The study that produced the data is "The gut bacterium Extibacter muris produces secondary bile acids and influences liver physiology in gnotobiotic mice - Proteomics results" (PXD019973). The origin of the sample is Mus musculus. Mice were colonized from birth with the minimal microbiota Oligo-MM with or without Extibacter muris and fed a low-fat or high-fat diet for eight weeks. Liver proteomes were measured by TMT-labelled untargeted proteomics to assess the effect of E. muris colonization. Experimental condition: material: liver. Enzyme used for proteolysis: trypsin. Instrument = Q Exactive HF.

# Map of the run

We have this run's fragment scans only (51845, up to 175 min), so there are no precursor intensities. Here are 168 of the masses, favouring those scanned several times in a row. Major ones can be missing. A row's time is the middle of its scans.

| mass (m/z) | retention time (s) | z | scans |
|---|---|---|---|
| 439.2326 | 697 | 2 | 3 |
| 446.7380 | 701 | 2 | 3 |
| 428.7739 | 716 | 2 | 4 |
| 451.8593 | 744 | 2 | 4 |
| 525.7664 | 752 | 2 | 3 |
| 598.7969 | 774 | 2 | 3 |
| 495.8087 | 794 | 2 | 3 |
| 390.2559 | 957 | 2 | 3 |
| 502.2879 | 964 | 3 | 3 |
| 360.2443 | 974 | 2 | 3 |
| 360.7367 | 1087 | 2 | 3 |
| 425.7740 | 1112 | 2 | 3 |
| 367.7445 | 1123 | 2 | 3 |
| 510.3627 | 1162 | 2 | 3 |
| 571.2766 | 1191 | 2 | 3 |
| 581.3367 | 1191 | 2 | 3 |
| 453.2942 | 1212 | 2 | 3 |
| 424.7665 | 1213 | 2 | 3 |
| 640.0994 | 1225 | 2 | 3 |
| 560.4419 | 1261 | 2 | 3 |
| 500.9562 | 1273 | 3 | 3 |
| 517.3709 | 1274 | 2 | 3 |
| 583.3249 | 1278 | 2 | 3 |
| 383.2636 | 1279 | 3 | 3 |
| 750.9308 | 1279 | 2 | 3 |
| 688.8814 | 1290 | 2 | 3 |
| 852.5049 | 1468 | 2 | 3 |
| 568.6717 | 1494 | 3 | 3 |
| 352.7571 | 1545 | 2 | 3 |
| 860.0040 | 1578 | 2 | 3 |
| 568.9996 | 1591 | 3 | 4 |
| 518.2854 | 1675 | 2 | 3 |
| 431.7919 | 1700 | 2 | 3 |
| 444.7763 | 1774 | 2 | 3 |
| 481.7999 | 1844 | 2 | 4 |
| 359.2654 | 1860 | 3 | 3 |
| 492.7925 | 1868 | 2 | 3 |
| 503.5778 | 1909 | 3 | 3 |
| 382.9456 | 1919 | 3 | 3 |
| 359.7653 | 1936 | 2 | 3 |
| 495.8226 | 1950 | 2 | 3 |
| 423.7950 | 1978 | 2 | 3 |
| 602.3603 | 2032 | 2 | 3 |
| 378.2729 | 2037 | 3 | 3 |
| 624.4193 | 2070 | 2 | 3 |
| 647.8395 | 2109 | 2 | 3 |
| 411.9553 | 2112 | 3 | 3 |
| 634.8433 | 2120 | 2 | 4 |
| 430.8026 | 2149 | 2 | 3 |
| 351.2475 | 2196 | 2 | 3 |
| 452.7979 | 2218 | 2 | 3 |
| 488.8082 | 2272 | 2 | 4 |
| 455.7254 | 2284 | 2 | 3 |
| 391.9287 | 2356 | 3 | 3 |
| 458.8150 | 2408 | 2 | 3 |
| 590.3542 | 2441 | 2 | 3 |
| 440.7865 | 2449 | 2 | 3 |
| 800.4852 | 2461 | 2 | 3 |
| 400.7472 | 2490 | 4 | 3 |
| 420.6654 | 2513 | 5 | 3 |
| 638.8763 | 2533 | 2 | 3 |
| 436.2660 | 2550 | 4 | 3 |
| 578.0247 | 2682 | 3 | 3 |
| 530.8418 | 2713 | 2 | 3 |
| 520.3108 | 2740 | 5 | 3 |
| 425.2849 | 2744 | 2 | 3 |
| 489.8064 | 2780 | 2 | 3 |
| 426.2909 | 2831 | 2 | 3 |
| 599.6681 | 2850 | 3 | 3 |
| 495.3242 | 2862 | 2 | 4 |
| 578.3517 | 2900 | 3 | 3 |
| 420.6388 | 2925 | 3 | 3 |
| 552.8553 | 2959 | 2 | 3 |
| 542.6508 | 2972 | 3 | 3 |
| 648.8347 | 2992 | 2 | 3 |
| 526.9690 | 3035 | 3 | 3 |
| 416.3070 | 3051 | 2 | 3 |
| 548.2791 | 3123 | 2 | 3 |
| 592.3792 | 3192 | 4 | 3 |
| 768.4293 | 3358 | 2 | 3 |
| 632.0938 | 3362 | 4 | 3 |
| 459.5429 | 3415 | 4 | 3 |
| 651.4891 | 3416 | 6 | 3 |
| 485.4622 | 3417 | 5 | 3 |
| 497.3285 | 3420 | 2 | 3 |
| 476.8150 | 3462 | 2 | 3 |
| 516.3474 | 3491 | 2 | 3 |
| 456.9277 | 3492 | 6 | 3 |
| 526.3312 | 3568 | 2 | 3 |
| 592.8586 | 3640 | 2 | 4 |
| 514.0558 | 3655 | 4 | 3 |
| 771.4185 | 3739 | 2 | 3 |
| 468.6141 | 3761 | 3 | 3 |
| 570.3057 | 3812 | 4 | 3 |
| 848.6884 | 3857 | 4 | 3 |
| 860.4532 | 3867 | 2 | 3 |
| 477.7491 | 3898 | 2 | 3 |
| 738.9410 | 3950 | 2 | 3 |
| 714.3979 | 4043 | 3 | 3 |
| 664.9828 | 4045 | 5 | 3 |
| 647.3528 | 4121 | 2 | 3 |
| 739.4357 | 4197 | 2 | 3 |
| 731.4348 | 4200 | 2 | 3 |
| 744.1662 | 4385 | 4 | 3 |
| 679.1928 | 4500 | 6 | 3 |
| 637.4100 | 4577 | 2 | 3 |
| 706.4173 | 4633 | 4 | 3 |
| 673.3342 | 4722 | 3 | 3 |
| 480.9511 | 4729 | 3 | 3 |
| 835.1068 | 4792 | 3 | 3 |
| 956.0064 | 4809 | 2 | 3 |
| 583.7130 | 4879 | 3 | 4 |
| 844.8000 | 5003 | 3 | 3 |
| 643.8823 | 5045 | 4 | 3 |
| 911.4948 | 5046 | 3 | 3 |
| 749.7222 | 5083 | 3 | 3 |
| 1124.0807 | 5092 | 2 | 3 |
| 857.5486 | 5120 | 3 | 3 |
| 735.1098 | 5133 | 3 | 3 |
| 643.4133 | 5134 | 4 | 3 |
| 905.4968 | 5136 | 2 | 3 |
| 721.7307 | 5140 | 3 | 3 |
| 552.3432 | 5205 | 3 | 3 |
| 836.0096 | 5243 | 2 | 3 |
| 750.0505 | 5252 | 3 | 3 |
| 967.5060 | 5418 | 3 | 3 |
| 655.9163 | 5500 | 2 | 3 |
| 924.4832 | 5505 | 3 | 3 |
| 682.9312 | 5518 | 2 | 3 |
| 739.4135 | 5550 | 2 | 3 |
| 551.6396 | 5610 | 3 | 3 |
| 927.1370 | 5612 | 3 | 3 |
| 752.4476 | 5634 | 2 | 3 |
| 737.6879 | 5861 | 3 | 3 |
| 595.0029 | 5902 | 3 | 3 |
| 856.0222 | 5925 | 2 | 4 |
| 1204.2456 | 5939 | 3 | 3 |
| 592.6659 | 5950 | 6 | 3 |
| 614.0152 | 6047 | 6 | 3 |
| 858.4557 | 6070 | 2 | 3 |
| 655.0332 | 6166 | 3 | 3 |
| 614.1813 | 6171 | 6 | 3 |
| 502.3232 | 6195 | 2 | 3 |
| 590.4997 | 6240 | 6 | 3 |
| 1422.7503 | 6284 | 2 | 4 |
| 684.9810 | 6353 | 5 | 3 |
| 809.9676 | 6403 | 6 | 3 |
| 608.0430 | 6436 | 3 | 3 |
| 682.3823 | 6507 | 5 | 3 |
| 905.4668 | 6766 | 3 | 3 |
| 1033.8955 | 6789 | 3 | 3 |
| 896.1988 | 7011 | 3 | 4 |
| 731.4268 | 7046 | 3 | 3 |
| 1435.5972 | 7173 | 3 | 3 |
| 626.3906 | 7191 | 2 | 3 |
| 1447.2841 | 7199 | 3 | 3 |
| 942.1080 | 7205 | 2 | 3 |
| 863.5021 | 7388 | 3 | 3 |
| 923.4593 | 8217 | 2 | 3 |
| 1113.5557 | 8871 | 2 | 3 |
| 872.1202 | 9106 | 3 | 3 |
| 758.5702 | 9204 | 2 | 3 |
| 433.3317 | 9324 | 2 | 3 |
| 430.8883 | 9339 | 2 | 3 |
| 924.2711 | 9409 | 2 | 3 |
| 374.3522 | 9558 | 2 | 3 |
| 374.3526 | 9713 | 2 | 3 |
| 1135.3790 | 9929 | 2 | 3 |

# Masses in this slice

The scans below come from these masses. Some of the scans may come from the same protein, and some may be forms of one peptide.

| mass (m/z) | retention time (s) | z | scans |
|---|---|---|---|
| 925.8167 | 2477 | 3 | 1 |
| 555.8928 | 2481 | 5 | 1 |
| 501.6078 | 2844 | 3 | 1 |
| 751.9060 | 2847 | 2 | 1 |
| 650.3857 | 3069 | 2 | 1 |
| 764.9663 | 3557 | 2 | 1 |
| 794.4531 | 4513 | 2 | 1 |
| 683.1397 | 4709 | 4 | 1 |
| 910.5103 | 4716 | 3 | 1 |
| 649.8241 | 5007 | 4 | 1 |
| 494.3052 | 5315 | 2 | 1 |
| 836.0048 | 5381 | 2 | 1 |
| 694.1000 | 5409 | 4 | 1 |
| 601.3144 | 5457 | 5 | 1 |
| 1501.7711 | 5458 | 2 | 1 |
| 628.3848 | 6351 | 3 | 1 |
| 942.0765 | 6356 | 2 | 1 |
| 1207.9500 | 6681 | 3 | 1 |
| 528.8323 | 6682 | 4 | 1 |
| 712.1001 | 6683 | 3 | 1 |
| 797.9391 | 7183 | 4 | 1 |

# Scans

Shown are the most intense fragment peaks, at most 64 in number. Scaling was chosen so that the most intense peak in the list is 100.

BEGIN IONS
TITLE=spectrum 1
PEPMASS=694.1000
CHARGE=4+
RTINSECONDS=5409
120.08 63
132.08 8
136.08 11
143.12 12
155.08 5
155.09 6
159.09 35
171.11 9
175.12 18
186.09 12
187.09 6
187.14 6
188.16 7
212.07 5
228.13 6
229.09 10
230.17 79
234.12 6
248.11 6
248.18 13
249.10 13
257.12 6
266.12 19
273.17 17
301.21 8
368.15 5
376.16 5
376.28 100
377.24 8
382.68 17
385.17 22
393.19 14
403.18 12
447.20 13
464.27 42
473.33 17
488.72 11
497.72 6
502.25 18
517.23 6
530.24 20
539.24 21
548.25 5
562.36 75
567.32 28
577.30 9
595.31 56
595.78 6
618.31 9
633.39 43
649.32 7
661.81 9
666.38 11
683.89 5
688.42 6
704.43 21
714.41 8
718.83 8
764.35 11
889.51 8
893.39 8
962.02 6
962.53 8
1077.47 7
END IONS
Fragment ions:
m/z 376.28: y1 +K[+229.1629]
m/z 562.36: y2 +W
m/z 633.39: y3 +A
m/z 704.43: y4 +A
m/z 889.51: y6 +GQ
m/z 266.12: b2 +HQ
m/z 403.18: b3 +H
m/z 502.25: b4 +V
m/z 649.32: b5 +F
m/z 764.35: b6 +D
m/z 382.68: b6++
m/z 893.39: b7 +E
m/z 447.20: b7++
m/z 497.72: b8++ +T
m/z 548.25: b9++ +T
m/z 661.81: b11++ +LN
m/z 718.83: b12++ +N
m/z 273.17: y2-NH3++
m/z 248.11: b2-H2O
m/z 249.10: b2-NH3
m/z 385.17: b3-H2O
m/z 488.72: b8-H2O++
m/z 1077.47: b9-H2O
m/z 539.24: b9-H2O++
m/z 595.78: b10-H2O++
m/z 143.12: internal GL-CO
m/z 171.11: internal GL
m/z 186.09: internal GQ
m/z 228.13: internal LN
m/z 229.09: internal NN
m/z 257.12: internal GQA
m/z 376.16: internal NNF
m/z 120.08: F immonium
m/z 159.09: W immonium
m/z 230.17: intact tag
Best candidate: HQHVFDETTLNNFMGLGQAAWK[+229.1629]
P(correct): 99%

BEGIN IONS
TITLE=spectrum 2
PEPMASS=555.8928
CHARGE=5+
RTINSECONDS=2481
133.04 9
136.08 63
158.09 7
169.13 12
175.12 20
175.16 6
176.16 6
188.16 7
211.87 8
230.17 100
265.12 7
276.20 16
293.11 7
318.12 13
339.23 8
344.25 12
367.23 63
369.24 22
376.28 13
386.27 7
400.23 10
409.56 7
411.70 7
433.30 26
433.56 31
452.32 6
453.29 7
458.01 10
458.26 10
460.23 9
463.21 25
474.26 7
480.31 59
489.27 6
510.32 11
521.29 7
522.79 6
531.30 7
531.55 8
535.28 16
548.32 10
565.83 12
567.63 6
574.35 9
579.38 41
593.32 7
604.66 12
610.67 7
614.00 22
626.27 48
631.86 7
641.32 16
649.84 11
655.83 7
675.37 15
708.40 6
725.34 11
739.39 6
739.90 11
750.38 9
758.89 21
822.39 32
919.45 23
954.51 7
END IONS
Fragment ions:
m/z 175.12: y1 +R
m/z 463.21: y4 +GAC[+57.0215]
m/z 626.27: y5 +Y
m/z 725.34: y6 +V
m/z 822.39: y7 +P
m/z 411.70: y7++
m/z 919.45: y8 +P
m/z 460.23: y8++
m/z 739.39: y11++ +NSK[+229.1629]
m/z 386.27: b1 +[+229.1629]-R
m/z 400.23: b5++
m/z 649.84: b9++
m/z 433.56: b9+++
m/z 750.38: b11++ +NS
m/z 158.09: y1-NH3
m/z 318.12: y2-NH3
m/z 535.28: b7-NH3++
m/z 641.32: b9-NH3++
m/z 133.04: C(cam) immonium
m/z 136.08: Y immonium
m/z 230.17: intact tag
m/z 739.90: y11++ isotope
Best candidate: [+229.1629]-RPMGQMRPDNSK[+229.1629]PPVYGAC[+57.0215]R
P(correct): 99%

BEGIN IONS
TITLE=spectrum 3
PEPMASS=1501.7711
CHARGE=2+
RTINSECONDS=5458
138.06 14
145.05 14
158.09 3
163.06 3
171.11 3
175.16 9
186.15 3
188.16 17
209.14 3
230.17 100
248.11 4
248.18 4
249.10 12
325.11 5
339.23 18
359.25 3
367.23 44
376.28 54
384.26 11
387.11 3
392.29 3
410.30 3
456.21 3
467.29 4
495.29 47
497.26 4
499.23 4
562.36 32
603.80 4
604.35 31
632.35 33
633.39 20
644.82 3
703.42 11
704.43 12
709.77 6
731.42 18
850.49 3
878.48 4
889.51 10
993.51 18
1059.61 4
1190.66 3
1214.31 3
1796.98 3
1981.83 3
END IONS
Compared with scan 1, this peptide measures about 229.16 Da heavier. The peaks in common include that scan's y1, y2, y3, y4 and y6. Moved by the same mass: scan 1's b2 to 495.29, b3 to 632.35, b4 to 731.42, b5 to 878.48, b6 to 993.51.
Fragment ions:
m/z 376.28: y1 +K[+229.1629]
m/z 562.36: y2 +W
m/z 633.39: y3 +A
m/z 704.43: y4 +A
m/z 889.51: y6 +GQ
m/z 1059.61: y8 +GL
m/z 1190.66: y9 +M
m/z 367.23: b1 +[+229.1629]-H
m/z 495.29: b2 +Q
m/z 632.35: b3 +H
m/z 731.42: b4 +V
m/z 878.48: b5 +F
m/z 993.51: b6 +D
m/z 359.25: y1-NH3
m/z 339.23: a1
m/z 467.29: a2
m/z 604.35: a3
m/z 703.42: a4
m/z 850.49: a5
m/z 171.11: internal GL
m/z 499.23: internal HVFD
m/z 230.17: intact tag
Best candidate: [+229.1629]-HQHVFDETTLNNFMGLGQAAWK[+229.1629]
P(correct): 99%

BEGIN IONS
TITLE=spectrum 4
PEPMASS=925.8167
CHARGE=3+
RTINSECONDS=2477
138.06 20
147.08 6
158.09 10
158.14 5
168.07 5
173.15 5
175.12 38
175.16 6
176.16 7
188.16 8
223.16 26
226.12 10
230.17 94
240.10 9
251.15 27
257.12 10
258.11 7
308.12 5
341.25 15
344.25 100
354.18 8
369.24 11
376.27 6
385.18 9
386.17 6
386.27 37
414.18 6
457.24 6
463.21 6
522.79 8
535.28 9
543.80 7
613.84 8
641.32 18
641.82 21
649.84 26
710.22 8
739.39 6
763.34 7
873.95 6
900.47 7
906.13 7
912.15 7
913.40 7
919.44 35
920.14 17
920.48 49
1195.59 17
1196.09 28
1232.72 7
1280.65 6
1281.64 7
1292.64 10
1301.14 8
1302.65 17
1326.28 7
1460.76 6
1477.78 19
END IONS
The same neutral mass as scan 2, at another charge and at about the same time. The peaks in common include scan 2's b1, b9++, y1, y4, y8 and y11++.
Fragment ions:
m/z 175.12: y1 +R
m/z 463.21: y4 +GAC[+57.0215]
m/z 919.44: y8
m/z 1477.78: y11 +NSK[+229.1629]
m/z 739.39: y11++
m/z 1195.59: y19++
m/z 386.27: b1 +[+229.1629]-R
m/z 543.80: b7++
m/z 649.84: b9++ +PD
m/z 158.09: y1-NH3
m/z 1460.76: y11-NH3
m/z 535.28: b7-NH3++
m/z 1280.65: b9-H2O
m/z 1281.64: b9-NH3
m/z 641.32: b9-NH3++
m/z 920.48: b12-NH3++
m/z 920.14: parent-NH3+++
m/z 414.18: internal PMGQ
m/z 457.24: internal PPVY
m/z 230.17: intact tag
m/z 641.82: b9-NH3++ isotope
m/z 1196.09: y19++ isotope
Best candidate: [+229.1629]-RPMGQMRPDNSK[+229.1629]PPVYGAC[+57.0215]R
P(correct): 90%

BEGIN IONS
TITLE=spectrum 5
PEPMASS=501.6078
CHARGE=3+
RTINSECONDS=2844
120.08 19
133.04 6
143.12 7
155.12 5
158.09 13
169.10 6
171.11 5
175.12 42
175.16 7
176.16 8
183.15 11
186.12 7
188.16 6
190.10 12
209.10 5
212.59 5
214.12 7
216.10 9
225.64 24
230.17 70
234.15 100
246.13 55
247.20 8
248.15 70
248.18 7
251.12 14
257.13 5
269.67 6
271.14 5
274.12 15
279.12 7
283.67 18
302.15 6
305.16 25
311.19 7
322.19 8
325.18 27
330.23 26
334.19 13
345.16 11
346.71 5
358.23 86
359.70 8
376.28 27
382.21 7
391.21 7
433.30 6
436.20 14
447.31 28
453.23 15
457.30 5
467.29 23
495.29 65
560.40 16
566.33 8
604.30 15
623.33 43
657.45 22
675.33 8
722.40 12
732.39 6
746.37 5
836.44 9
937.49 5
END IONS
Fragment ions:
m/z 175.12: y1 +R
m/z 322.19: y2 +F
m/z 453.23: y3 +M
m/z 623.33: y5 +GI
m/z 722.40: y6 +V
m/z 836.44: y7 +N
m/z 358.23: b1 +[+229.1629]-Q
m/z 495.29: b2 +H
m/z 248.15: b2++
m/z 566.33: b3 +A
m/z 283.67: b3++
m/z 334.19: b4++ +T
m/z 391.21: b5++ +N
m/z 158.09: y1-NH3
m/z 305.16: y2-NH3
m/z 436.20: y3-NH3
m/z 325.18: b4-H2O++
m/z 382.21: b5-H2O++
m/z 330.23: a1
m/z 467.29: a2
m/z 143.12: internal GI-CO
m/z 171.11: internal GI
m/z 186.12: internal NV-CO
m/z 209.10: internal HA
m/z 214.12: internal NV
m/z 216.10: internal TN
m/z 251.12: internal MF-CO
m/z 271.14: internal NVG
m/z 279.12: internal MF
m/z 302.15: internal GIM
m/z 120.08: F immonium
m/z 230.17: intact tag
Best candidate: [+229.1629]-QHATNVGIMFR
P(correct): 99%

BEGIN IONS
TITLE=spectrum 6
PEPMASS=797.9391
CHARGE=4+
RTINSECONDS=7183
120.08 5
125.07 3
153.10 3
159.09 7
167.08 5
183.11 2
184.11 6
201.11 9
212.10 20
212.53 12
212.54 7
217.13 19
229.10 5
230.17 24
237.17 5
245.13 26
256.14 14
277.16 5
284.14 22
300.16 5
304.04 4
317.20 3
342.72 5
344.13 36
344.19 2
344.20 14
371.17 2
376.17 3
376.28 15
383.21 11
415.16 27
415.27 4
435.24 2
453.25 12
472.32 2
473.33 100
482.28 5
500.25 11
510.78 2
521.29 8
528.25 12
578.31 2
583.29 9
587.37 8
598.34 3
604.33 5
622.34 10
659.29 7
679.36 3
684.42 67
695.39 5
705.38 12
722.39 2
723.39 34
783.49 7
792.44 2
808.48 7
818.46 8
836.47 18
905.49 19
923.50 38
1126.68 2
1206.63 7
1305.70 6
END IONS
Fragment ions:
m/z 376.28: y1 +K[+229.1629]
m/z 473.33: y2 +P
m/z 237.17: y2++
m/z 587.37: y3 +N
m/z 684.42: y4 +P
m/z 342.72: y4++
m/z 783.49: y5 +V
m/z 1126.68: y8 +PFV
m/z 317.20: b1 +[+229.1629]-S
m/z 521.29: b3 +FG
m/z 622.34: b4 +T
m/z 723.39: b5 +T
m/z 836.47: b6 +I
m/z 923.50: b7 +S
m/z 1206.63: b9 +PW
m/z 1305.70: b10 +V
m/z 604.33: b4-H2O
m/z 705.38: b5-H2O
m/z 818.46: b6-H2O
m/z 905.49: b7-H2O
m/z 695.39: a5
m/z 808.48: a6
m/z 184.11: internal PN-CO
m/z 201.11: internal PM-CO
m/z 212.10: internal PN
m/z 217.13: internal PF-CO
m/z 229.10: internal PM
m/z 245.13: internal PF
m/z 256.14: internal PW-CO
m/z 284.14: internal PW
m/z 300.16: internal DAL
m/z 344.13: internal PMD
m/z 344.20: internal PFV
m/z 371.17: internal SPW
m/z 376.17: internal MPF
m/z 383.21: internal PWV
m/z 415.16: internal PMDA
m/z 482.28: internal PWVV
m/z 528.25: internal PMDAL
m/z 659.29: internal PMDALM
m/z 120.08: F immonium
m/z 159.09: W immonium
m/z 230.17: intact tag
Best candidate: [+229.1629]-SFGTTISPWVVPMDALMPFVVPNPK[+229.1629]
P(correct): 99%

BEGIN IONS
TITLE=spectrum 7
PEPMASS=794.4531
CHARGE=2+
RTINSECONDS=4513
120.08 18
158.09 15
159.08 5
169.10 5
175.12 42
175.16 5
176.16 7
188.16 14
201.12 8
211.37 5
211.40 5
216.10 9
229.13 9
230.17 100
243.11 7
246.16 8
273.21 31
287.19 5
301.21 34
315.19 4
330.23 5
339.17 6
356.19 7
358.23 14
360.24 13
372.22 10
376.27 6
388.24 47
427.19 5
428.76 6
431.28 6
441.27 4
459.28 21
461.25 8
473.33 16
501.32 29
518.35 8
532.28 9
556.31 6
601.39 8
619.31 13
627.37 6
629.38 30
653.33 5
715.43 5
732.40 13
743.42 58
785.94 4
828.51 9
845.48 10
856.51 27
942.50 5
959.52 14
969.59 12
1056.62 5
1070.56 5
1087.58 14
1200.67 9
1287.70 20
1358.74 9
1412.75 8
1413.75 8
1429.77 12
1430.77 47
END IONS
Fragment ions:
m/z 175.12: y1 +R
m/z 246.16: y2 +A
m/z 461.25: y4 +SQ
m/z 532.28: y5 +A
m/z 619.31: y6 +S
m/z 732.40: y7 +L
m/z 845.48: y8 +L
m/z 959.52: y9 +N
m/z 1087.58: y10 +Q
m/z 1200.67: y11 +L
m/z 1287.70: y12 +S
m/z 301.21: b1 +[+229.1629]-A
m/z 388.24: b2 +S
m/z 501.32: b3 +L
m/z 629.38: b4 +Q
m/z 743.42: b5 +N
m/z 856.51: b6 +L
m/z 969.59: b7 +L
m/z 1056.62: b8 +S
m/z 158.09: y1-NH3
m/z 229.13: y2-NH3
m/z 942.50: y9-NH3
m/z 1070.56: y10-NH3
m/z 273.21: a1
m/z 360.24: a2
m/z 473.33: a3
m/z 601.39: a4
m/z 715.43: a5
m/z 828.51: a6
m/z 785.94: parent-NH3++
m/z 159.08: internal SA
m/z 201.12: internal SL
m/z 216.10: internal SQ
m/z 243.11: internal QN
m/z 356.19: internal LQN
m/z 230.17: intact tag
Best candidate: [+229.1629]-ASLQNLLSASQAR
P(correct): 99%

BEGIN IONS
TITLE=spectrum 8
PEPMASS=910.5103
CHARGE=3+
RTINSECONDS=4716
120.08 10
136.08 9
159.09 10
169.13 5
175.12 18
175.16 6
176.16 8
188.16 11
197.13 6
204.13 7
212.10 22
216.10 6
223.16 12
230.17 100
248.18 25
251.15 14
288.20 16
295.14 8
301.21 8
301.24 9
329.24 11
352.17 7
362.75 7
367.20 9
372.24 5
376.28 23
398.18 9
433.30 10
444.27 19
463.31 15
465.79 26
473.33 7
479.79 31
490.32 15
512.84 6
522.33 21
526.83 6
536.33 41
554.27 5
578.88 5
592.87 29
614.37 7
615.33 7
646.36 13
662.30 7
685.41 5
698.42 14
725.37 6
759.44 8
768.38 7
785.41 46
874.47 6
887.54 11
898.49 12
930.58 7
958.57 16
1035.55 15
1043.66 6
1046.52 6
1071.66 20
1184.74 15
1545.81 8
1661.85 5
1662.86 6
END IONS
Fragment ions:
m/z 175.12: y1 +R
m/z 785.41: y7
m/z 898.49: y8 +L
m/z 1035.55: y9 +H
m/z 1545.81: y13
m/z 887.54: b4
m/z 444.27: b4++
m/z 958.57: b5 +A
m/z 479.79: b5++
m/z 1071.66: b6 +L
m/z 536.33: b6++
m/z 1184.74: b7 +L
m/z 592.87: b7++
m/z 698.42: b9++ +PN
m/z 352.17: y3-NH3
m/z 768.38: y7-NH3
m/z 930.58: a5
m/z 1043.66: a6
m/z 398.18: internal PNW
m/z 554.27: internal PVGYH
m/z 136.08: Y immonium
m/z 159.09: W immonium
m/z 230.17: intact tag
Best candidate: [+229.1629]-GK[+229.1629]ENALLPNWLHLPVGYHGR
P(correct): 90%

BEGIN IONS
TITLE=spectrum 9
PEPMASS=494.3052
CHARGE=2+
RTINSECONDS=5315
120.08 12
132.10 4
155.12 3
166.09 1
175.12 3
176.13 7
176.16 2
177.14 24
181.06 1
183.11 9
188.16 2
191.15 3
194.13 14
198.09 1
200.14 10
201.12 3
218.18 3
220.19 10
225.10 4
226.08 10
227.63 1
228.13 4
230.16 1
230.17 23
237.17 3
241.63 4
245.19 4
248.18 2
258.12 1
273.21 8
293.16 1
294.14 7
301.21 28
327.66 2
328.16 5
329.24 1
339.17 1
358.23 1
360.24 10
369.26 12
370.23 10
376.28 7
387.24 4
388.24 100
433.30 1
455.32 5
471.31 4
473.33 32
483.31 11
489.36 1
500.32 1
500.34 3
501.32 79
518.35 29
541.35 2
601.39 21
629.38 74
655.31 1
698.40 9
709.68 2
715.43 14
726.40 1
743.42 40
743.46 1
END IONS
Relative to scan 7, the neutral mass is about 600.30 Da lighter. The peaks in common include scan 7's b1, b2, b3, b4 and b5. Shifted by that mass: that scan's y7 to 132.10 (y1 here), y8 to 245.19 (y2 here).
Fragment ions:
m/z 132.10: y1 +L
m/z 245.19: y2 +L
m/z 301.21: b1 +[+229.1629]-A
m/z 388.24: b2 +S
m/z 501.32: b3 +L
m/z 629.38: b4 +Q
m/z 743.42: b5 +N
m/z 370.23: b2-H2O
m/z 483.31: b3-H2O
m/z 726.40: b5-NH3
m/z 273.21: a1
m/z 360.24: a2
m/z 473.33: a3
m/z 601.39: a4
m/z 715.43: a5
m/z 183.11: internal SL-H2O
m/z 200.14: internal NL-CO
m/z 201.12: internal SL
m/z 228.13: internal NL
m/z 230.17: intact tag
Best candidate: [+229.1629]-ASLQNLL
P(correct): 98%

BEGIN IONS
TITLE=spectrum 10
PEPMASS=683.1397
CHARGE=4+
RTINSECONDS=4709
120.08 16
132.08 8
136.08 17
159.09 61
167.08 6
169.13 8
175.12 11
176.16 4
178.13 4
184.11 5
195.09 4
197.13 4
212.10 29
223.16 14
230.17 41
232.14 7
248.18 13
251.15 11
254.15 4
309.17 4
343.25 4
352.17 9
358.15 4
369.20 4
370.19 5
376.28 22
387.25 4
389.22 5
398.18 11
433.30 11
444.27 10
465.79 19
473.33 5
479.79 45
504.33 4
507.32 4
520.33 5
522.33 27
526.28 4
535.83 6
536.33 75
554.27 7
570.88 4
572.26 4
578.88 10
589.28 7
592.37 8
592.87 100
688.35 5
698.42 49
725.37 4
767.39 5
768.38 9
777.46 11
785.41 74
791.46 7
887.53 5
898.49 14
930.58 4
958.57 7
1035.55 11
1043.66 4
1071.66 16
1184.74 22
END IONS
The same neutral mass as scan 8, at another charge and at about the same time. Shared peaks include scan 8's b6++, b7, b7++, b9++, y1, y7, y8 and y9.
Fragment ions:
m/z 175.12: y1 +R
m/z 232.14: y2 +G
m/z 369.20: y3 +H
m/z 589.28: y5 +GY
m/z 688.35: y6 +V
m/z 785.41: y7 +P
m/z 898.49: y8 +L
m/z 1035.55: y9 +H
m/z 387.25: b3++ +[+229.1629]-GK[+229.1629]E
m/z 887.53: b4 +N
m/z 444.27: b4++
m/z 958.57: b5 +A
m/z 479.79: b5++
m/z 1071.66: b6 +L
m/z 536.33: b6++
m/z 1184.74: b7 +L
m/z 592.87: b7++
m/z 698.42: b9++ +PN
m/z 791.46: b10++ +W
m/z 352.17: y3-NH3
m/z 572.26: y5-NH3
m/z 768.38: y7-NH3
m/z 930.58: a5
m/z 1043.66: a6
m/z 169.13: internal PV-CO
m/z 184.11: internal PN-CO
m/z 195.09: internal HG
m/z 197.13: internal PV
m/z 212.10: internal PN
m/z 223.16: internal LH-CO
m/z 251.15: internal LH
m/z 254.15: internal PVG
m/z 358.15: internal GYH
m/z 398.18: internal PNW
m/z 554.27: internal PVGYH
m/z 136.08: Y immonium
m/z 159.09: W immonium
m/z 230.17: intact tag
Best candidate: [+229.1629]-GK[+229.1629]ENALLPNWLHLPVGYHGR
P(correct): 99%

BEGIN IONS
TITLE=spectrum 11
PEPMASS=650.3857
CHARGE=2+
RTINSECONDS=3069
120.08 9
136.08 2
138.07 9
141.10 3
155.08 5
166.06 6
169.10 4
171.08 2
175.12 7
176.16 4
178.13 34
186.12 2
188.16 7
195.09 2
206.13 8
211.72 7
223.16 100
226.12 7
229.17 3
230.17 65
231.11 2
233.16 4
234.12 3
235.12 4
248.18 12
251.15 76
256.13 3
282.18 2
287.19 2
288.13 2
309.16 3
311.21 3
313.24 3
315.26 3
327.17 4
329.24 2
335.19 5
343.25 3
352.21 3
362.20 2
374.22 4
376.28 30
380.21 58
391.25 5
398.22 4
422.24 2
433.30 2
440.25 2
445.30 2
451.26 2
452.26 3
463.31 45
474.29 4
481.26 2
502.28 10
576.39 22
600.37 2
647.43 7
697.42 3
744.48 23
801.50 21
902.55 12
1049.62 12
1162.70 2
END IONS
Fragment ions:
m/z 376.28: y1 +K[+229.1629]
m/z 463.31: y2 +S
m/z 576.39: y3 +L
m/z 647.43: y4 +A
m/z 744.48: y5 +P
m/z 801.50: y6 +G
m/z 902.55: y7 +T
m/z 1049.62: y8 +F
m/z 1162.70: y9 +L
m/z 251.15: b2 +HL
m/z 398.22: b3 +F
m/z 445.30: y2-H2O
m/z 380.21: b3-H2O
m/z 481.26: b4-H2O
m/z 223.16: a2
m/z 141.10: internal PA-CO
m/z 155.08: internal GP
m/z 169.10: internal PA
m/z 226.12: internal GPA
m/z 256.13: internal TGP
m/z 282.18: internal PAL
m/z 327.17: internal TGPA
m/z 120.08: F immonium
m/z 230.17: intact tag
Best candidate: HLFTGPALSK[+229.1629]
P(correct): 99%

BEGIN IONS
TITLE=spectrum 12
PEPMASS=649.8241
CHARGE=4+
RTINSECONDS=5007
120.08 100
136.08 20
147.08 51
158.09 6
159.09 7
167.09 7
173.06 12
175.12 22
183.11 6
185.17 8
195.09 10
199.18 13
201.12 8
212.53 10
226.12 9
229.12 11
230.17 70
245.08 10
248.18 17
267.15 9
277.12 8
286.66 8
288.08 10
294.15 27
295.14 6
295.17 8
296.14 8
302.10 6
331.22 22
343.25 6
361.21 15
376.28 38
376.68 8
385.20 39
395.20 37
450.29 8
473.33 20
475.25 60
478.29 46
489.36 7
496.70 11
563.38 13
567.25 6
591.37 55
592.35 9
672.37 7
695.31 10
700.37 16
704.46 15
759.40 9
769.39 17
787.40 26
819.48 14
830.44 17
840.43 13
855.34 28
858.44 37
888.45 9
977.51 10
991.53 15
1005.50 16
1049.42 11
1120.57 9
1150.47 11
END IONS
Fragment ions:
m/z 175.12: y1 +R
m/z 395.20: y3 +GY
m/z 567.25: y5 +GD
m/z 695.31: y6 +Q
m/z 855.34: y7 +C[+57.0215]
m/z 496.70: y8++ +H
m/z 1049.42: y9 +G
m/z 1150.47: y10 +T
m/z 331.22: b1 +[+229.1629]-T
m/z 478.29: b2 +F
m/z 591.37: b3 +L
m/z 704.46: b4 +L
m/z 819.48: b5 +D
m/z 991.53: b7 +GD
m/z 1120.57: b8 +E
m/z 158.09: y1-NH3
m/z 450.29: a2
m/z 563.38: a3
m/z 288.08: internal DGD
m/z 296.14: internal TGH
m/z 302.10: internal GDE
m/z 120.08: F immonium
m/z 136.08: Y immonium
m/z 230.17: intact tag
Best candidate: [+229.1629]-TFLLDGDEVIITGHC[+57.0215]QGDGYR as its M+1 isotope
P(correct): 99%

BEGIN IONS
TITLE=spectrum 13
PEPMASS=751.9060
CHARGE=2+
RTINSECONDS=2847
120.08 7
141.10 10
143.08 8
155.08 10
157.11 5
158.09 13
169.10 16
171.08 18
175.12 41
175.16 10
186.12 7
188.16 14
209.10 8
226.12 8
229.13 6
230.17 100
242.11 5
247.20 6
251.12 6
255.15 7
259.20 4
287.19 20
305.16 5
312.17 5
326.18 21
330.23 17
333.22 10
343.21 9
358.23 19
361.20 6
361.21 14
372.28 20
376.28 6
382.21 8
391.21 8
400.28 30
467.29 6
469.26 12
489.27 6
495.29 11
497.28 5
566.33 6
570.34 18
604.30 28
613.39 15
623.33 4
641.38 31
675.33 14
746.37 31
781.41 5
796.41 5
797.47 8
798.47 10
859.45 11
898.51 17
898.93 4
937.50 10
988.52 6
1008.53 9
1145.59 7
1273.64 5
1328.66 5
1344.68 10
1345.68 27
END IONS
The same neutral mass as scan 5, at another charge and at about the same time. Shared peaks include scan 5's b1, b2, b3, b5++, y1 and y5.
Fragment ions:
m/z 175.12: y1 +R
m/z 623.33: y5
m/z 312.17: y5++
m/z 1008.53: y9
m/z 1145.59: y10 +H
m/z 358.23: b1 +[+229.1629]-Q
m/z 495.29: b2 +H
m/z 566.33: b3 +A
m/z 781.41: b5 +TN
m/z 391.21: b5++
m/z 937.50: b7 +VG
m/z 469.26: b7++
m/z 157.11: y1-H2O
m/z 158.09: y1-NH3
m/z 305.16: y2-NH3
m/z 382.21: b5-H2O++
m/z 330.23: a1
m/z 467.29: a2
m/z 120.08: F immonium
m/z 230.17: intact tag
Best candidate: [+229.1629]-QHATNVGIMFR
P(correct): 90%
Probable second peptide in the scan: [+229.1629]-MQDAAIQATPAR [z=2] - y3 343.21, b2 489.27, b3 604.30, b4 675.33, b5 746.37, b6 859.45, y9 898.51

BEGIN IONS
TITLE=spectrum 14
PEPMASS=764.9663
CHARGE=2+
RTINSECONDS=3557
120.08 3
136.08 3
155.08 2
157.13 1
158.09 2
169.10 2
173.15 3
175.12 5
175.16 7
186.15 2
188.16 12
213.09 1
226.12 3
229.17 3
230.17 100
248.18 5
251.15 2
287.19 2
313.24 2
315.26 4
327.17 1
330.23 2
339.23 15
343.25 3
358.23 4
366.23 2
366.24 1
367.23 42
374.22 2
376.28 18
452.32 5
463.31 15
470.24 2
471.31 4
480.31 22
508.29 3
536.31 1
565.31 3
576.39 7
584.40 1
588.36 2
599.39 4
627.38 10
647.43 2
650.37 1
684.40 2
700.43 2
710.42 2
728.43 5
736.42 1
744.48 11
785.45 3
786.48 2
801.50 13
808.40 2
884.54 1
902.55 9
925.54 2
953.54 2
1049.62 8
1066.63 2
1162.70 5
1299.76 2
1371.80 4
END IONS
Compared with scan 11, the neutral mass is about 229.16 Da heavier. Shared peaks include scan 11's y2, y3, y4, y5, y6, y7, y8 and y9. Shifted by that mass: that scan's b2 to 480.31, b3 to 627.38.
Fragment ions:
m/z 376.28: y1 +K[+229.1629]
m/z 463.31: y2 +S
m/z 576.39: y3 +L
m/z 647.43: y4 +A
m/z 744.48: y5 +P
m/z 801.50: y6 +G
m/z 902.55: y7 +T
m/z 1049.62: y8 +F
m/z 1162.70: y9 +L
m/z 367.23: b1 +[+229.1629]-H
m/z 480.31: b2 +L
m/z 627.38: b3 +F
m/z 728.43: b4 +T
m/z 785.45: b5 +G
m/z 953.54: b7 +PA
m/z 1066.63: b8 +L
m/z 884.54: y7-H2O
m/z 710.42: b4-H2O
m/z 339.23: a1
m/z 452.32: a2
m/z 599.39: a3
m/z 700.43: a4
m/z 925.54: a7
m/z 155.08: internal GP
m/z 169.10: internal PA
m/z 226.12: internal GPA
m/z 327.17: internal TGPA
m/z 120.08: F immonium
m/z 230.17: intact tag
Best candidate: [+229.1629]-HLFTGPALSK[+229.1629]
P(correct): 99%

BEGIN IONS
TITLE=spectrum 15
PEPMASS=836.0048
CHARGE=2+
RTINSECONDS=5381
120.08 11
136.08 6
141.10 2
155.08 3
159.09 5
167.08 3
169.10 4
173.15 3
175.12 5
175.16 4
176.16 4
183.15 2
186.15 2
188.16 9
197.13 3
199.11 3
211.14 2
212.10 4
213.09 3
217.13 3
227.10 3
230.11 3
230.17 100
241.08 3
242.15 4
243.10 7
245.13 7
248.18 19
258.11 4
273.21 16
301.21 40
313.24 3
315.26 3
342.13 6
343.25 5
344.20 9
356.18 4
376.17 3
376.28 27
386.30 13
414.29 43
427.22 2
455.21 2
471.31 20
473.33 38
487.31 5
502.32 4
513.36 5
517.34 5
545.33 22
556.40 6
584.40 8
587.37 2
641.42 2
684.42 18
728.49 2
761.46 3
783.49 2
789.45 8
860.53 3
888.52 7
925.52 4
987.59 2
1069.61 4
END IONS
Against scan 6, this peptide measures about 1517.73 Da lighter. The peaks in common include scan 6's y1, y2, y3, y4 and y5.
Fragment ions:
m/z 376.28: y1 +K[+229.1629]
m/z 473.33: y2 +P
m/z 587.37: y3 +N
m/z 684.42: y4 +P
m/z 783.49: y5 +V
m/z 301.21: b1 +[+229.1629]-A
m/z 414.29: b2 +L
m/z 545.33: b3 +M
m/z 789.45: b5 +PF
m/z 888.52: b6 +V
m/z 987.59: b7 +V
m/z 273.21: a1
m/z 386.30: a2
m/z 517.34: a3
m/z 761.46: a5
m/z 860.53: a6
m/z 197.13: internal VP
m/z 212.10: internal PN
m/z 217.13: internal PF-CO
m/z 245.13: internal PF
m/z 344.20: internal PFV
m/z 376.17: internal MPF
m/z 120.08: F immonium
m/z 230.17: intact tag
Best candidate: [+229.1629]-ALMPFVVPNPK[+229.1629]
P(correct): 99%

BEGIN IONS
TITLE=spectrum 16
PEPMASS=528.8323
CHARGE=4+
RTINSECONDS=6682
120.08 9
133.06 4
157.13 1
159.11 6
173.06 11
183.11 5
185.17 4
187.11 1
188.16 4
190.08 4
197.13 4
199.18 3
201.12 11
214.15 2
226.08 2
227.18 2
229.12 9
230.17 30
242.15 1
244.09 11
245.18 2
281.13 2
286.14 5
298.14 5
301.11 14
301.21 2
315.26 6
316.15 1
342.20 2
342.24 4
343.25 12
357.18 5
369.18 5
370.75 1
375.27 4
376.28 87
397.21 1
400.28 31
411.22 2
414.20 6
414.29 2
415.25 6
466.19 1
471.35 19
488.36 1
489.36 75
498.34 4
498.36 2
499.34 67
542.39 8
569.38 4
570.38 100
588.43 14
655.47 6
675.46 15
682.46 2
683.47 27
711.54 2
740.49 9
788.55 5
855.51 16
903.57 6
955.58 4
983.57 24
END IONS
Fragment ions:
m/z 376.28: y1 +K[+229.1629]
m/z 489.36: y2 +I
m/z 245.18: y2++
m/z 588.43: y3 +V
m/z 675.46: y4 +S
m/z 788.55: y5 +L
m/z 903.57: y6 +D
m/z 343.25: b1 +[+229.1629]-I
m/z 400.28: b2 +G
m/z 499.34: b3 +V
m/z 570.38: b4 +A
m/z 683.47: b5 +I
m/z 740.49: b6 +G
m/z 855.51: b7 +D
m/z 983.57: b8 +Q
m/z 315.26: a1
m/z 471.35: a3
m/z 542.39: a4
m/z 655.47: a5
m/z 955.58: a8
m/z 159.11: internal SV-CO
m/z 173.06: internal GD
m/z 183.11: internal LS-H2O
m/z 187.11: internal SV
m/z 199.18: internal IL-CO
m/z 201.12: internal LS
m/z 214.15: internal QI-CO
m/z 227.18: internal IL
m/z 229.12: internal LD
m/z 242.15: internal QI
m/z 244.09: internal DQ
m/z 286.14: internal IGD
m/z 298.14: internal DLS-H2O
m/z 301.11: internal GDQ
m/z 316.15: internal DLS
m/z 342.20: internal ILD
m/z 357.18: internal DQI
m/z 414.20: internal IGDQ
m/z 230.17: intact tag
Best candidate: [+229.1629]-IGVAIGDQILDLSVIK[+229.1629]
P(correct): 99%

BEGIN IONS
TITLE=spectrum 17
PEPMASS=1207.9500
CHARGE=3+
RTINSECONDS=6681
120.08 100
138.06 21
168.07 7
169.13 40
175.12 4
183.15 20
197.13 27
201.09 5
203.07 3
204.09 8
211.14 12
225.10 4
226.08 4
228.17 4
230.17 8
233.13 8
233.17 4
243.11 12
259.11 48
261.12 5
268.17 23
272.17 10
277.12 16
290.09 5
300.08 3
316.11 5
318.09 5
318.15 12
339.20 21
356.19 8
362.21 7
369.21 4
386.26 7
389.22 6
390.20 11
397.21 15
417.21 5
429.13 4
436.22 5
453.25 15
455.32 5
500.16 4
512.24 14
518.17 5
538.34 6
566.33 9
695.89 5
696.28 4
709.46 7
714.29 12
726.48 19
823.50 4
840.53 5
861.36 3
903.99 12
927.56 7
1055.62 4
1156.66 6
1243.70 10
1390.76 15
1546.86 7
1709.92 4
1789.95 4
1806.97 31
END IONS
Fragment ions:
m/z 175.12: y1 +R
m/z 272.17: y2 +P
m/z 726.48: y4 +PK[+229.1629]
m/z 840.53: y5 +N
m/z 927.56: y6 +S
m/z 1055.62: y7 +Q
m/z 1156.66: y8 +T
m/z 1243.70: y9 +S
m/z 1390.76: y10 +F
m/z 695.89: y10++
m/z 1546.86: y12 +GV
m/z 1709.92: y13 +Y
m/z 1806.97: y14 +P
m/z 903.99: y14++
m/z 277.12: b2 +[+42.0106]-SF
m/z 390.20: b3 +I
m/z 709.46: y4-NH3
m/z 823.50: y5-NH3
m/z 1789.95: y14-NH3
m/z 259.11: b2-H2O
m/z 362.21: a3
m/z 169.13: internal PV-CO
m/z 183.15: internal IP-CO
m/z 197.13: internal PV
m/z 201.09: internal AE
m/z 203.07: internal DS
m/z 211.14: internal IP
m/z 233.13: internal PY-CO
m/z 243.11: internal QN
m/z 261.12: internal PY
m/z 268.17: internal PVA
m/z 300.08: internal DSD-H2O
m/z 316.11: internal AED
m/z 318.09: internal DSD
m/z 318.15: internal PYG
m/z 339.20: internal PIQ
m/z 356.19: internal IQN
m/z 397.21: internal PVAE
m/z 417.21: internal PYGV
m/z 453.25: internal PIQN
m/z 455.32: internal PK[+229.1629]
m/z 512.24: internal PVAED
m/z 566.33: internal PIQNL
m/z 120.08: F immonium
m/z 230.17: intact tag
Best candidate: [+42.0106]-SFIPVAEDSDFPIQNLPYGVFSTQSNPK[+229.1629]PR
P(correct): 90%

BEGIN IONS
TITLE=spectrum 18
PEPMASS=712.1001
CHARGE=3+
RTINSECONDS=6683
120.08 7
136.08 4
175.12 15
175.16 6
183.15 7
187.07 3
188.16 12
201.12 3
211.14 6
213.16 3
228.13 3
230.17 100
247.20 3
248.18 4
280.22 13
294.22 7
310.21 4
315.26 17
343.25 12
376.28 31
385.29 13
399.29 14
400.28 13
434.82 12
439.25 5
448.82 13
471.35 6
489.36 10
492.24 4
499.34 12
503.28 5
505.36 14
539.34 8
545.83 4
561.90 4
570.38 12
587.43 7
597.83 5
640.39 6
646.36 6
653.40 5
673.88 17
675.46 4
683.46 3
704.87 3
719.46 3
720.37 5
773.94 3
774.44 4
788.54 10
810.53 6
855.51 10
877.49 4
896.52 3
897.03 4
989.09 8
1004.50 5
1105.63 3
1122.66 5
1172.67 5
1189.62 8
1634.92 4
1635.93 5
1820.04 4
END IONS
Relative to scan 16, this peptide measures about 21.98 Da heavier. Recurring here: scan 16's b2, b3, b4, b5, y1, y2, y4 and y5. Shifted by that mass: scan 16's b7 to 877.49.
Fragment ions:
m/z 376.28: y1 +K[+229.1629]
m/z 489.36: y2 +I
m/z 675.46: y4 +SV
m/z 788.54: y5 +L
m/z 896.52: y15++
m/z 343.25: b1 +[+229.1629]-I
m/z 400.28: b2 +G
m/z 499.34: b3 +V
m/z 570.38: b4 +A
m/z 683.46: b5 +I
m/z 877.49: b7 +GD[+21.9819]
m/z 315.26: a1
m/z 471.35: a3
m/z 228.13: internal GVA
m/z 492.24: internal D[+21.9819]QIL
m/z 230.17: intact tag
m/z 897.03: y15++ isotope
Best candidate: [+229.1629]-IGVAIGDQILDLSVIK[+229.1629] and a sodium ion in place of a proton (+21.982 Da), position not fixed by the fragments
P(correct): 90%

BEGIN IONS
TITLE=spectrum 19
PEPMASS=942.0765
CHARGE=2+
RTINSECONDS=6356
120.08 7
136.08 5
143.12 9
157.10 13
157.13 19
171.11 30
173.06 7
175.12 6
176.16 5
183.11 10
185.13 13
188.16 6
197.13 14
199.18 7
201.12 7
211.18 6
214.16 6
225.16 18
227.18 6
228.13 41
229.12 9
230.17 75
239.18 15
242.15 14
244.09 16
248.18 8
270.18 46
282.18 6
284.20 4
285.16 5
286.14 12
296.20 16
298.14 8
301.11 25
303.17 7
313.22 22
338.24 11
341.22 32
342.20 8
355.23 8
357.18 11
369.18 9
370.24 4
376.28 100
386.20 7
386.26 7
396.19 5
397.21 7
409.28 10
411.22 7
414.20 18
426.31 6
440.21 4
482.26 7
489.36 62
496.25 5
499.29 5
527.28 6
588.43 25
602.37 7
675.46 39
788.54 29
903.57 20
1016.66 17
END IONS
Against scan 16, this peptide measures about 229.16 Da lighter. Recurring here: scan 16's y1, y2, y3, y4, y5 and y6. Shifted by that mass: that scan's b2 to 171.11, b3 to 270.18, b4 to 341.22.
Fragment ions:
m/z 376.28: y1 +K[+229.1629]
m/z 489.36: y2 +I
m/z 588.43: y3 +V
m/z 675.46: y4 +S
m/z 788.54: y5 +L
m/z 903.57: y6 +D
m/z 1016.66: y7 +L
m/z 171.11: b2 +IG
m/z 270.18: b3 +V
m/z 341.22: b4 +A
m/z 143.12: a2
m/z 313.22: a4
m/z 157.10: internal GV
m/z 157.13: internal AI-CO
m/z 173.06: internal GD
m/z 183.11: internal LS-H2O
m/z 185.13: internal AI
m/z 199.18: internal IL-CO
m/z 201.12: internal LS
m/z 214.16: internal QI-CO
m/z 227.18: internal IL
m/z 228.13: internal GVA
m/z 229.12: internal LD
m/z 242.15: internal QI
m/z 244.09: internal DQ
m/z 284.20: internal VAI
m/z 286.14: internal IGD
m/z 301.11: internal GDQ
m/z 342.20: internal ILD
m/z 355.23: internal QIL
m/z 357.18: internal DQI
m/z 414.20: internal IGDQ
m/z 230.17: intact tag
Best candidate: IGVAIGDQILDLSVIK[+229.1629]
P(correct): 99%

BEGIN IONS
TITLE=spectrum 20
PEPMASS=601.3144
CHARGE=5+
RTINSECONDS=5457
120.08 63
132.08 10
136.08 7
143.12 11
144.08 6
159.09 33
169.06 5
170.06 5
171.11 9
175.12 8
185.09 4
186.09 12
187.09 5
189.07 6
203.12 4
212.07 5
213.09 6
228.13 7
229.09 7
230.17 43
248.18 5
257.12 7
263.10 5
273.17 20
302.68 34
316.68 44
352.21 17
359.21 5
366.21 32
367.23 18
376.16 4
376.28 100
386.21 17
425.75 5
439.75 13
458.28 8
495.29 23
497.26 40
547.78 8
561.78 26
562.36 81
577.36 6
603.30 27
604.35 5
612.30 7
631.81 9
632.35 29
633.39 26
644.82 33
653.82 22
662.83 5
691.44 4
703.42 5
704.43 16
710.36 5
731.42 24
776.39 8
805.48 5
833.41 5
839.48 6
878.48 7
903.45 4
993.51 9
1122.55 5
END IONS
The same neutral mass as scan 3, in a different charge state and at about the same time. The peaks in common include scan 3's b3, b4, b5, b6, y1, y2, y3 and y4.
Fragment ions:
m/z 376.28: y1 +K[+229.1629]
m/z 562.36: y2 +W
m/z 633.39: y3 +A
m/z 704.43: y4 +A
m/z 367.23: b1 +[+229.1629]-H
m/z 495.29: b2 +Q
m/z 632.35: b3 +H
m/z 316.68: b3++
m/z 731.42: b4 +V
m/z 366.21: b4++
m/z 878.48: b5 +F
m/z 439.75: b5++
m/z 993.51: b6 +D
m/z 497.26: b6++
m/z 1122.55: b7 +E
m/z 561.78: b7++
m/z 612.30: b8++ +T
m/z 662.83: b9++ +T
m/z 776.39: b11++ +LN
m/z 833.41: b12++ +N
m/z 273.17: y2-NH3++
m/z 603.30: b8-H2O++
m/z 653.82: b9-H2O++
m/z 710.36: b10-H2O++
m/z 604.35: a3
m/z 703.42: a4
m/z 143.12: internal GL-CO
m/z 171.11: internal GL
m/z 186.09: internal GQ
m/z 189.07: internal MG
m/z 228.13: internal LN
m/z 229.09: internal NN
m/z 257.12: internal GQA
m/z 263.10: internal FD
m/z 376.16: internal NNF
m/z 120.08: F immonium
m/z 159.09: W immonium
m/z 230.17: intact tag
Best candidate: [+229.1629]-HQHVFDETTLNNFMGLGQAAWK[+229.1629]
P(correct): 99%

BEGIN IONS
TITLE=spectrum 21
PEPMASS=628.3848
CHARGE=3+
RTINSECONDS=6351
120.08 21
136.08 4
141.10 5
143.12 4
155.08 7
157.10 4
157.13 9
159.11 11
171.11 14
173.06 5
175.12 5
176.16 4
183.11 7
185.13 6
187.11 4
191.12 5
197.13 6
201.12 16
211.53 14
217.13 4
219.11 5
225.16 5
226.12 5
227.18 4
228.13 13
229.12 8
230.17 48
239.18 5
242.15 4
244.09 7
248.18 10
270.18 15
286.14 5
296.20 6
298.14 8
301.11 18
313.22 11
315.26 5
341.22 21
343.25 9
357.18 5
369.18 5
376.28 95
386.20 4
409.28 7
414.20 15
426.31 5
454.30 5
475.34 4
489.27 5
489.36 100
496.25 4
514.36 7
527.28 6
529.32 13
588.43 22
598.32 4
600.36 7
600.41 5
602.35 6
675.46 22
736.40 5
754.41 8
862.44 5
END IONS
Same neutral mass as scan 19, in a different charge state and at about the same time. The peaks in common include that scan's b2, b3, b4, y1, y2, y3 and y4.
Fragment ions:
m/z 376.28: y1 +K[+229.1629]
m/z 489.36: y2 +I
m/z 588.43: y3 +V
m/z 675.46: y4 +S
m/z 171.11: b2 +IG
m/z 270.18: b3 +V
m/z 341.22: b4 +A
m/z 454.30: b5 +I
m/z 754.41: b8 +GDQ
m/z 736.40: b8-H2O
m/z 143.12: a2
m/z 313.22: a4
m/z 426.31: a5
m/z 157.10: internal GV
m/z 157.13: internal AI-CO
m/z 159.11: internal SV-CO
m/z 173.06: internal GD
m/z 183.11: internal LS-H2O
m/z 185.13: internal AI
m/z 187.11: internal SV
m/z 201.12: internal LS
m/z 227.18: internal IL
m/z 228.13: internal GVA
m/z 229.12: internal LD
m/z 242.15: internal QI
m/z 244.09: internal DQ
m/z 286.14: internal IGD
m/z 301.11: internal GDQ
m/z 357.18: internal DQI
m/z 414.20: internal IGDQ
m/z 230.17: intact tag
Best candidate: IGVAIGDQILDLSVIK[+229.1629]
P(correct): 99%

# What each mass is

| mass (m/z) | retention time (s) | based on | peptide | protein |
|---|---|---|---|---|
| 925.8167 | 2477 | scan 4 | [+229.1629]-RPMGQMRPDNSK[+229.1629]PPVYGAC[+57.0215]R | Fah |
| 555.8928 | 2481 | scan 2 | [+229.1629]-RPMGQMRPDNSK[+229.1629]PPVYGAC[+57.0215]R | Fah |
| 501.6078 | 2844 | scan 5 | [+229.1629]-QHATNVGIMFR | Fah |
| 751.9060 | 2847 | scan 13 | [+229.1629]-QHATNVGIMFR | Fah |
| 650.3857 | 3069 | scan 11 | HLFTGPALSK[+229.1629] | Fah |
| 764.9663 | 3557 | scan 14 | [+229.1629]-HLFTGPALSK[+229.1629] | Fah |
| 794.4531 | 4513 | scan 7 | [+229.1629]-ASLQNLLSASQAR | Fah |
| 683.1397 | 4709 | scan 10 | [+229.1629]-GK[+229.1629]ENALLPNWLHLPVGYHGR | Fah |
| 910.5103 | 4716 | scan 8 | [+229.1629]-GK[+229.1629]ENALLPNWLHLPVGYHGR | Fah |
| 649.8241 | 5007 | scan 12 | [+229.1629]-TFLLDGDEVIITGHC[+57.0215]QGDGYR as its M+1 isotope | Fah |
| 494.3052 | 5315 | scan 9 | [+229.1629]-ASLQNLL | Fah |
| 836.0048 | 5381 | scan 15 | [+229.1629]-ALMPFVVPNPK[+229.1629] | Fah |
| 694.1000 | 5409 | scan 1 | HQHVFDETTLNNFMGLGQAAWK[+229.1629] | Fah |
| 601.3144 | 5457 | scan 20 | [+229.1629]-HQHVFDETTLNNFMGLGQAAWK[+229.1629] | Fah |
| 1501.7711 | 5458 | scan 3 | [+229.1629]-HQHVFDETTLNNFMGLGQAAWK[+229.1629] | Fah |
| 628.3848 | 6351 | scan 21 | IGVAIGDQILDLSVIK[+229.1629] | Fah |
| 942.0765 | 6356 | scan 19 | IGVAIGDQILDLSVIK[+229.1629] | Fah |
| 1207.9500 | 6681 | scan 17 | [+42.0106]-SFIPVAEDSDFPIQNLPYGVFSTQSNPK[+229.1629]PR | Fah |
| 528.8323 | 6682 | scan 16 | [+229.1629]-IGVAIGDQILDLSVIK[+229.1629] | Fah |
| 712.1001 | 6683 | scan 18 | [+229.1629]-IGVAIGDQILDLSVIK[+229.1629] + a sodium ion in place of a proton (+21.982 Da) (site open) | Fah |
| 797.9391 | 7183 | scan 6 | [+229.1629]-SFGTTISPWVVPMDALMPFVVPNPK[+229.1629] | Fah |

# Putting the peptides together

- Scans 1, 2, 3, 4, 5, 6, 7, 8, 9, 10, 11, 12, 13, 14, 15, 16, 17, 18, 19, 20 and 21: 12 peptides of Fumarylacetoacetase (Fah, P35505). These scans cover residues 2-79, 83-95, 132-162, 175-194, 254-278 and 382-402 of its 419 residues.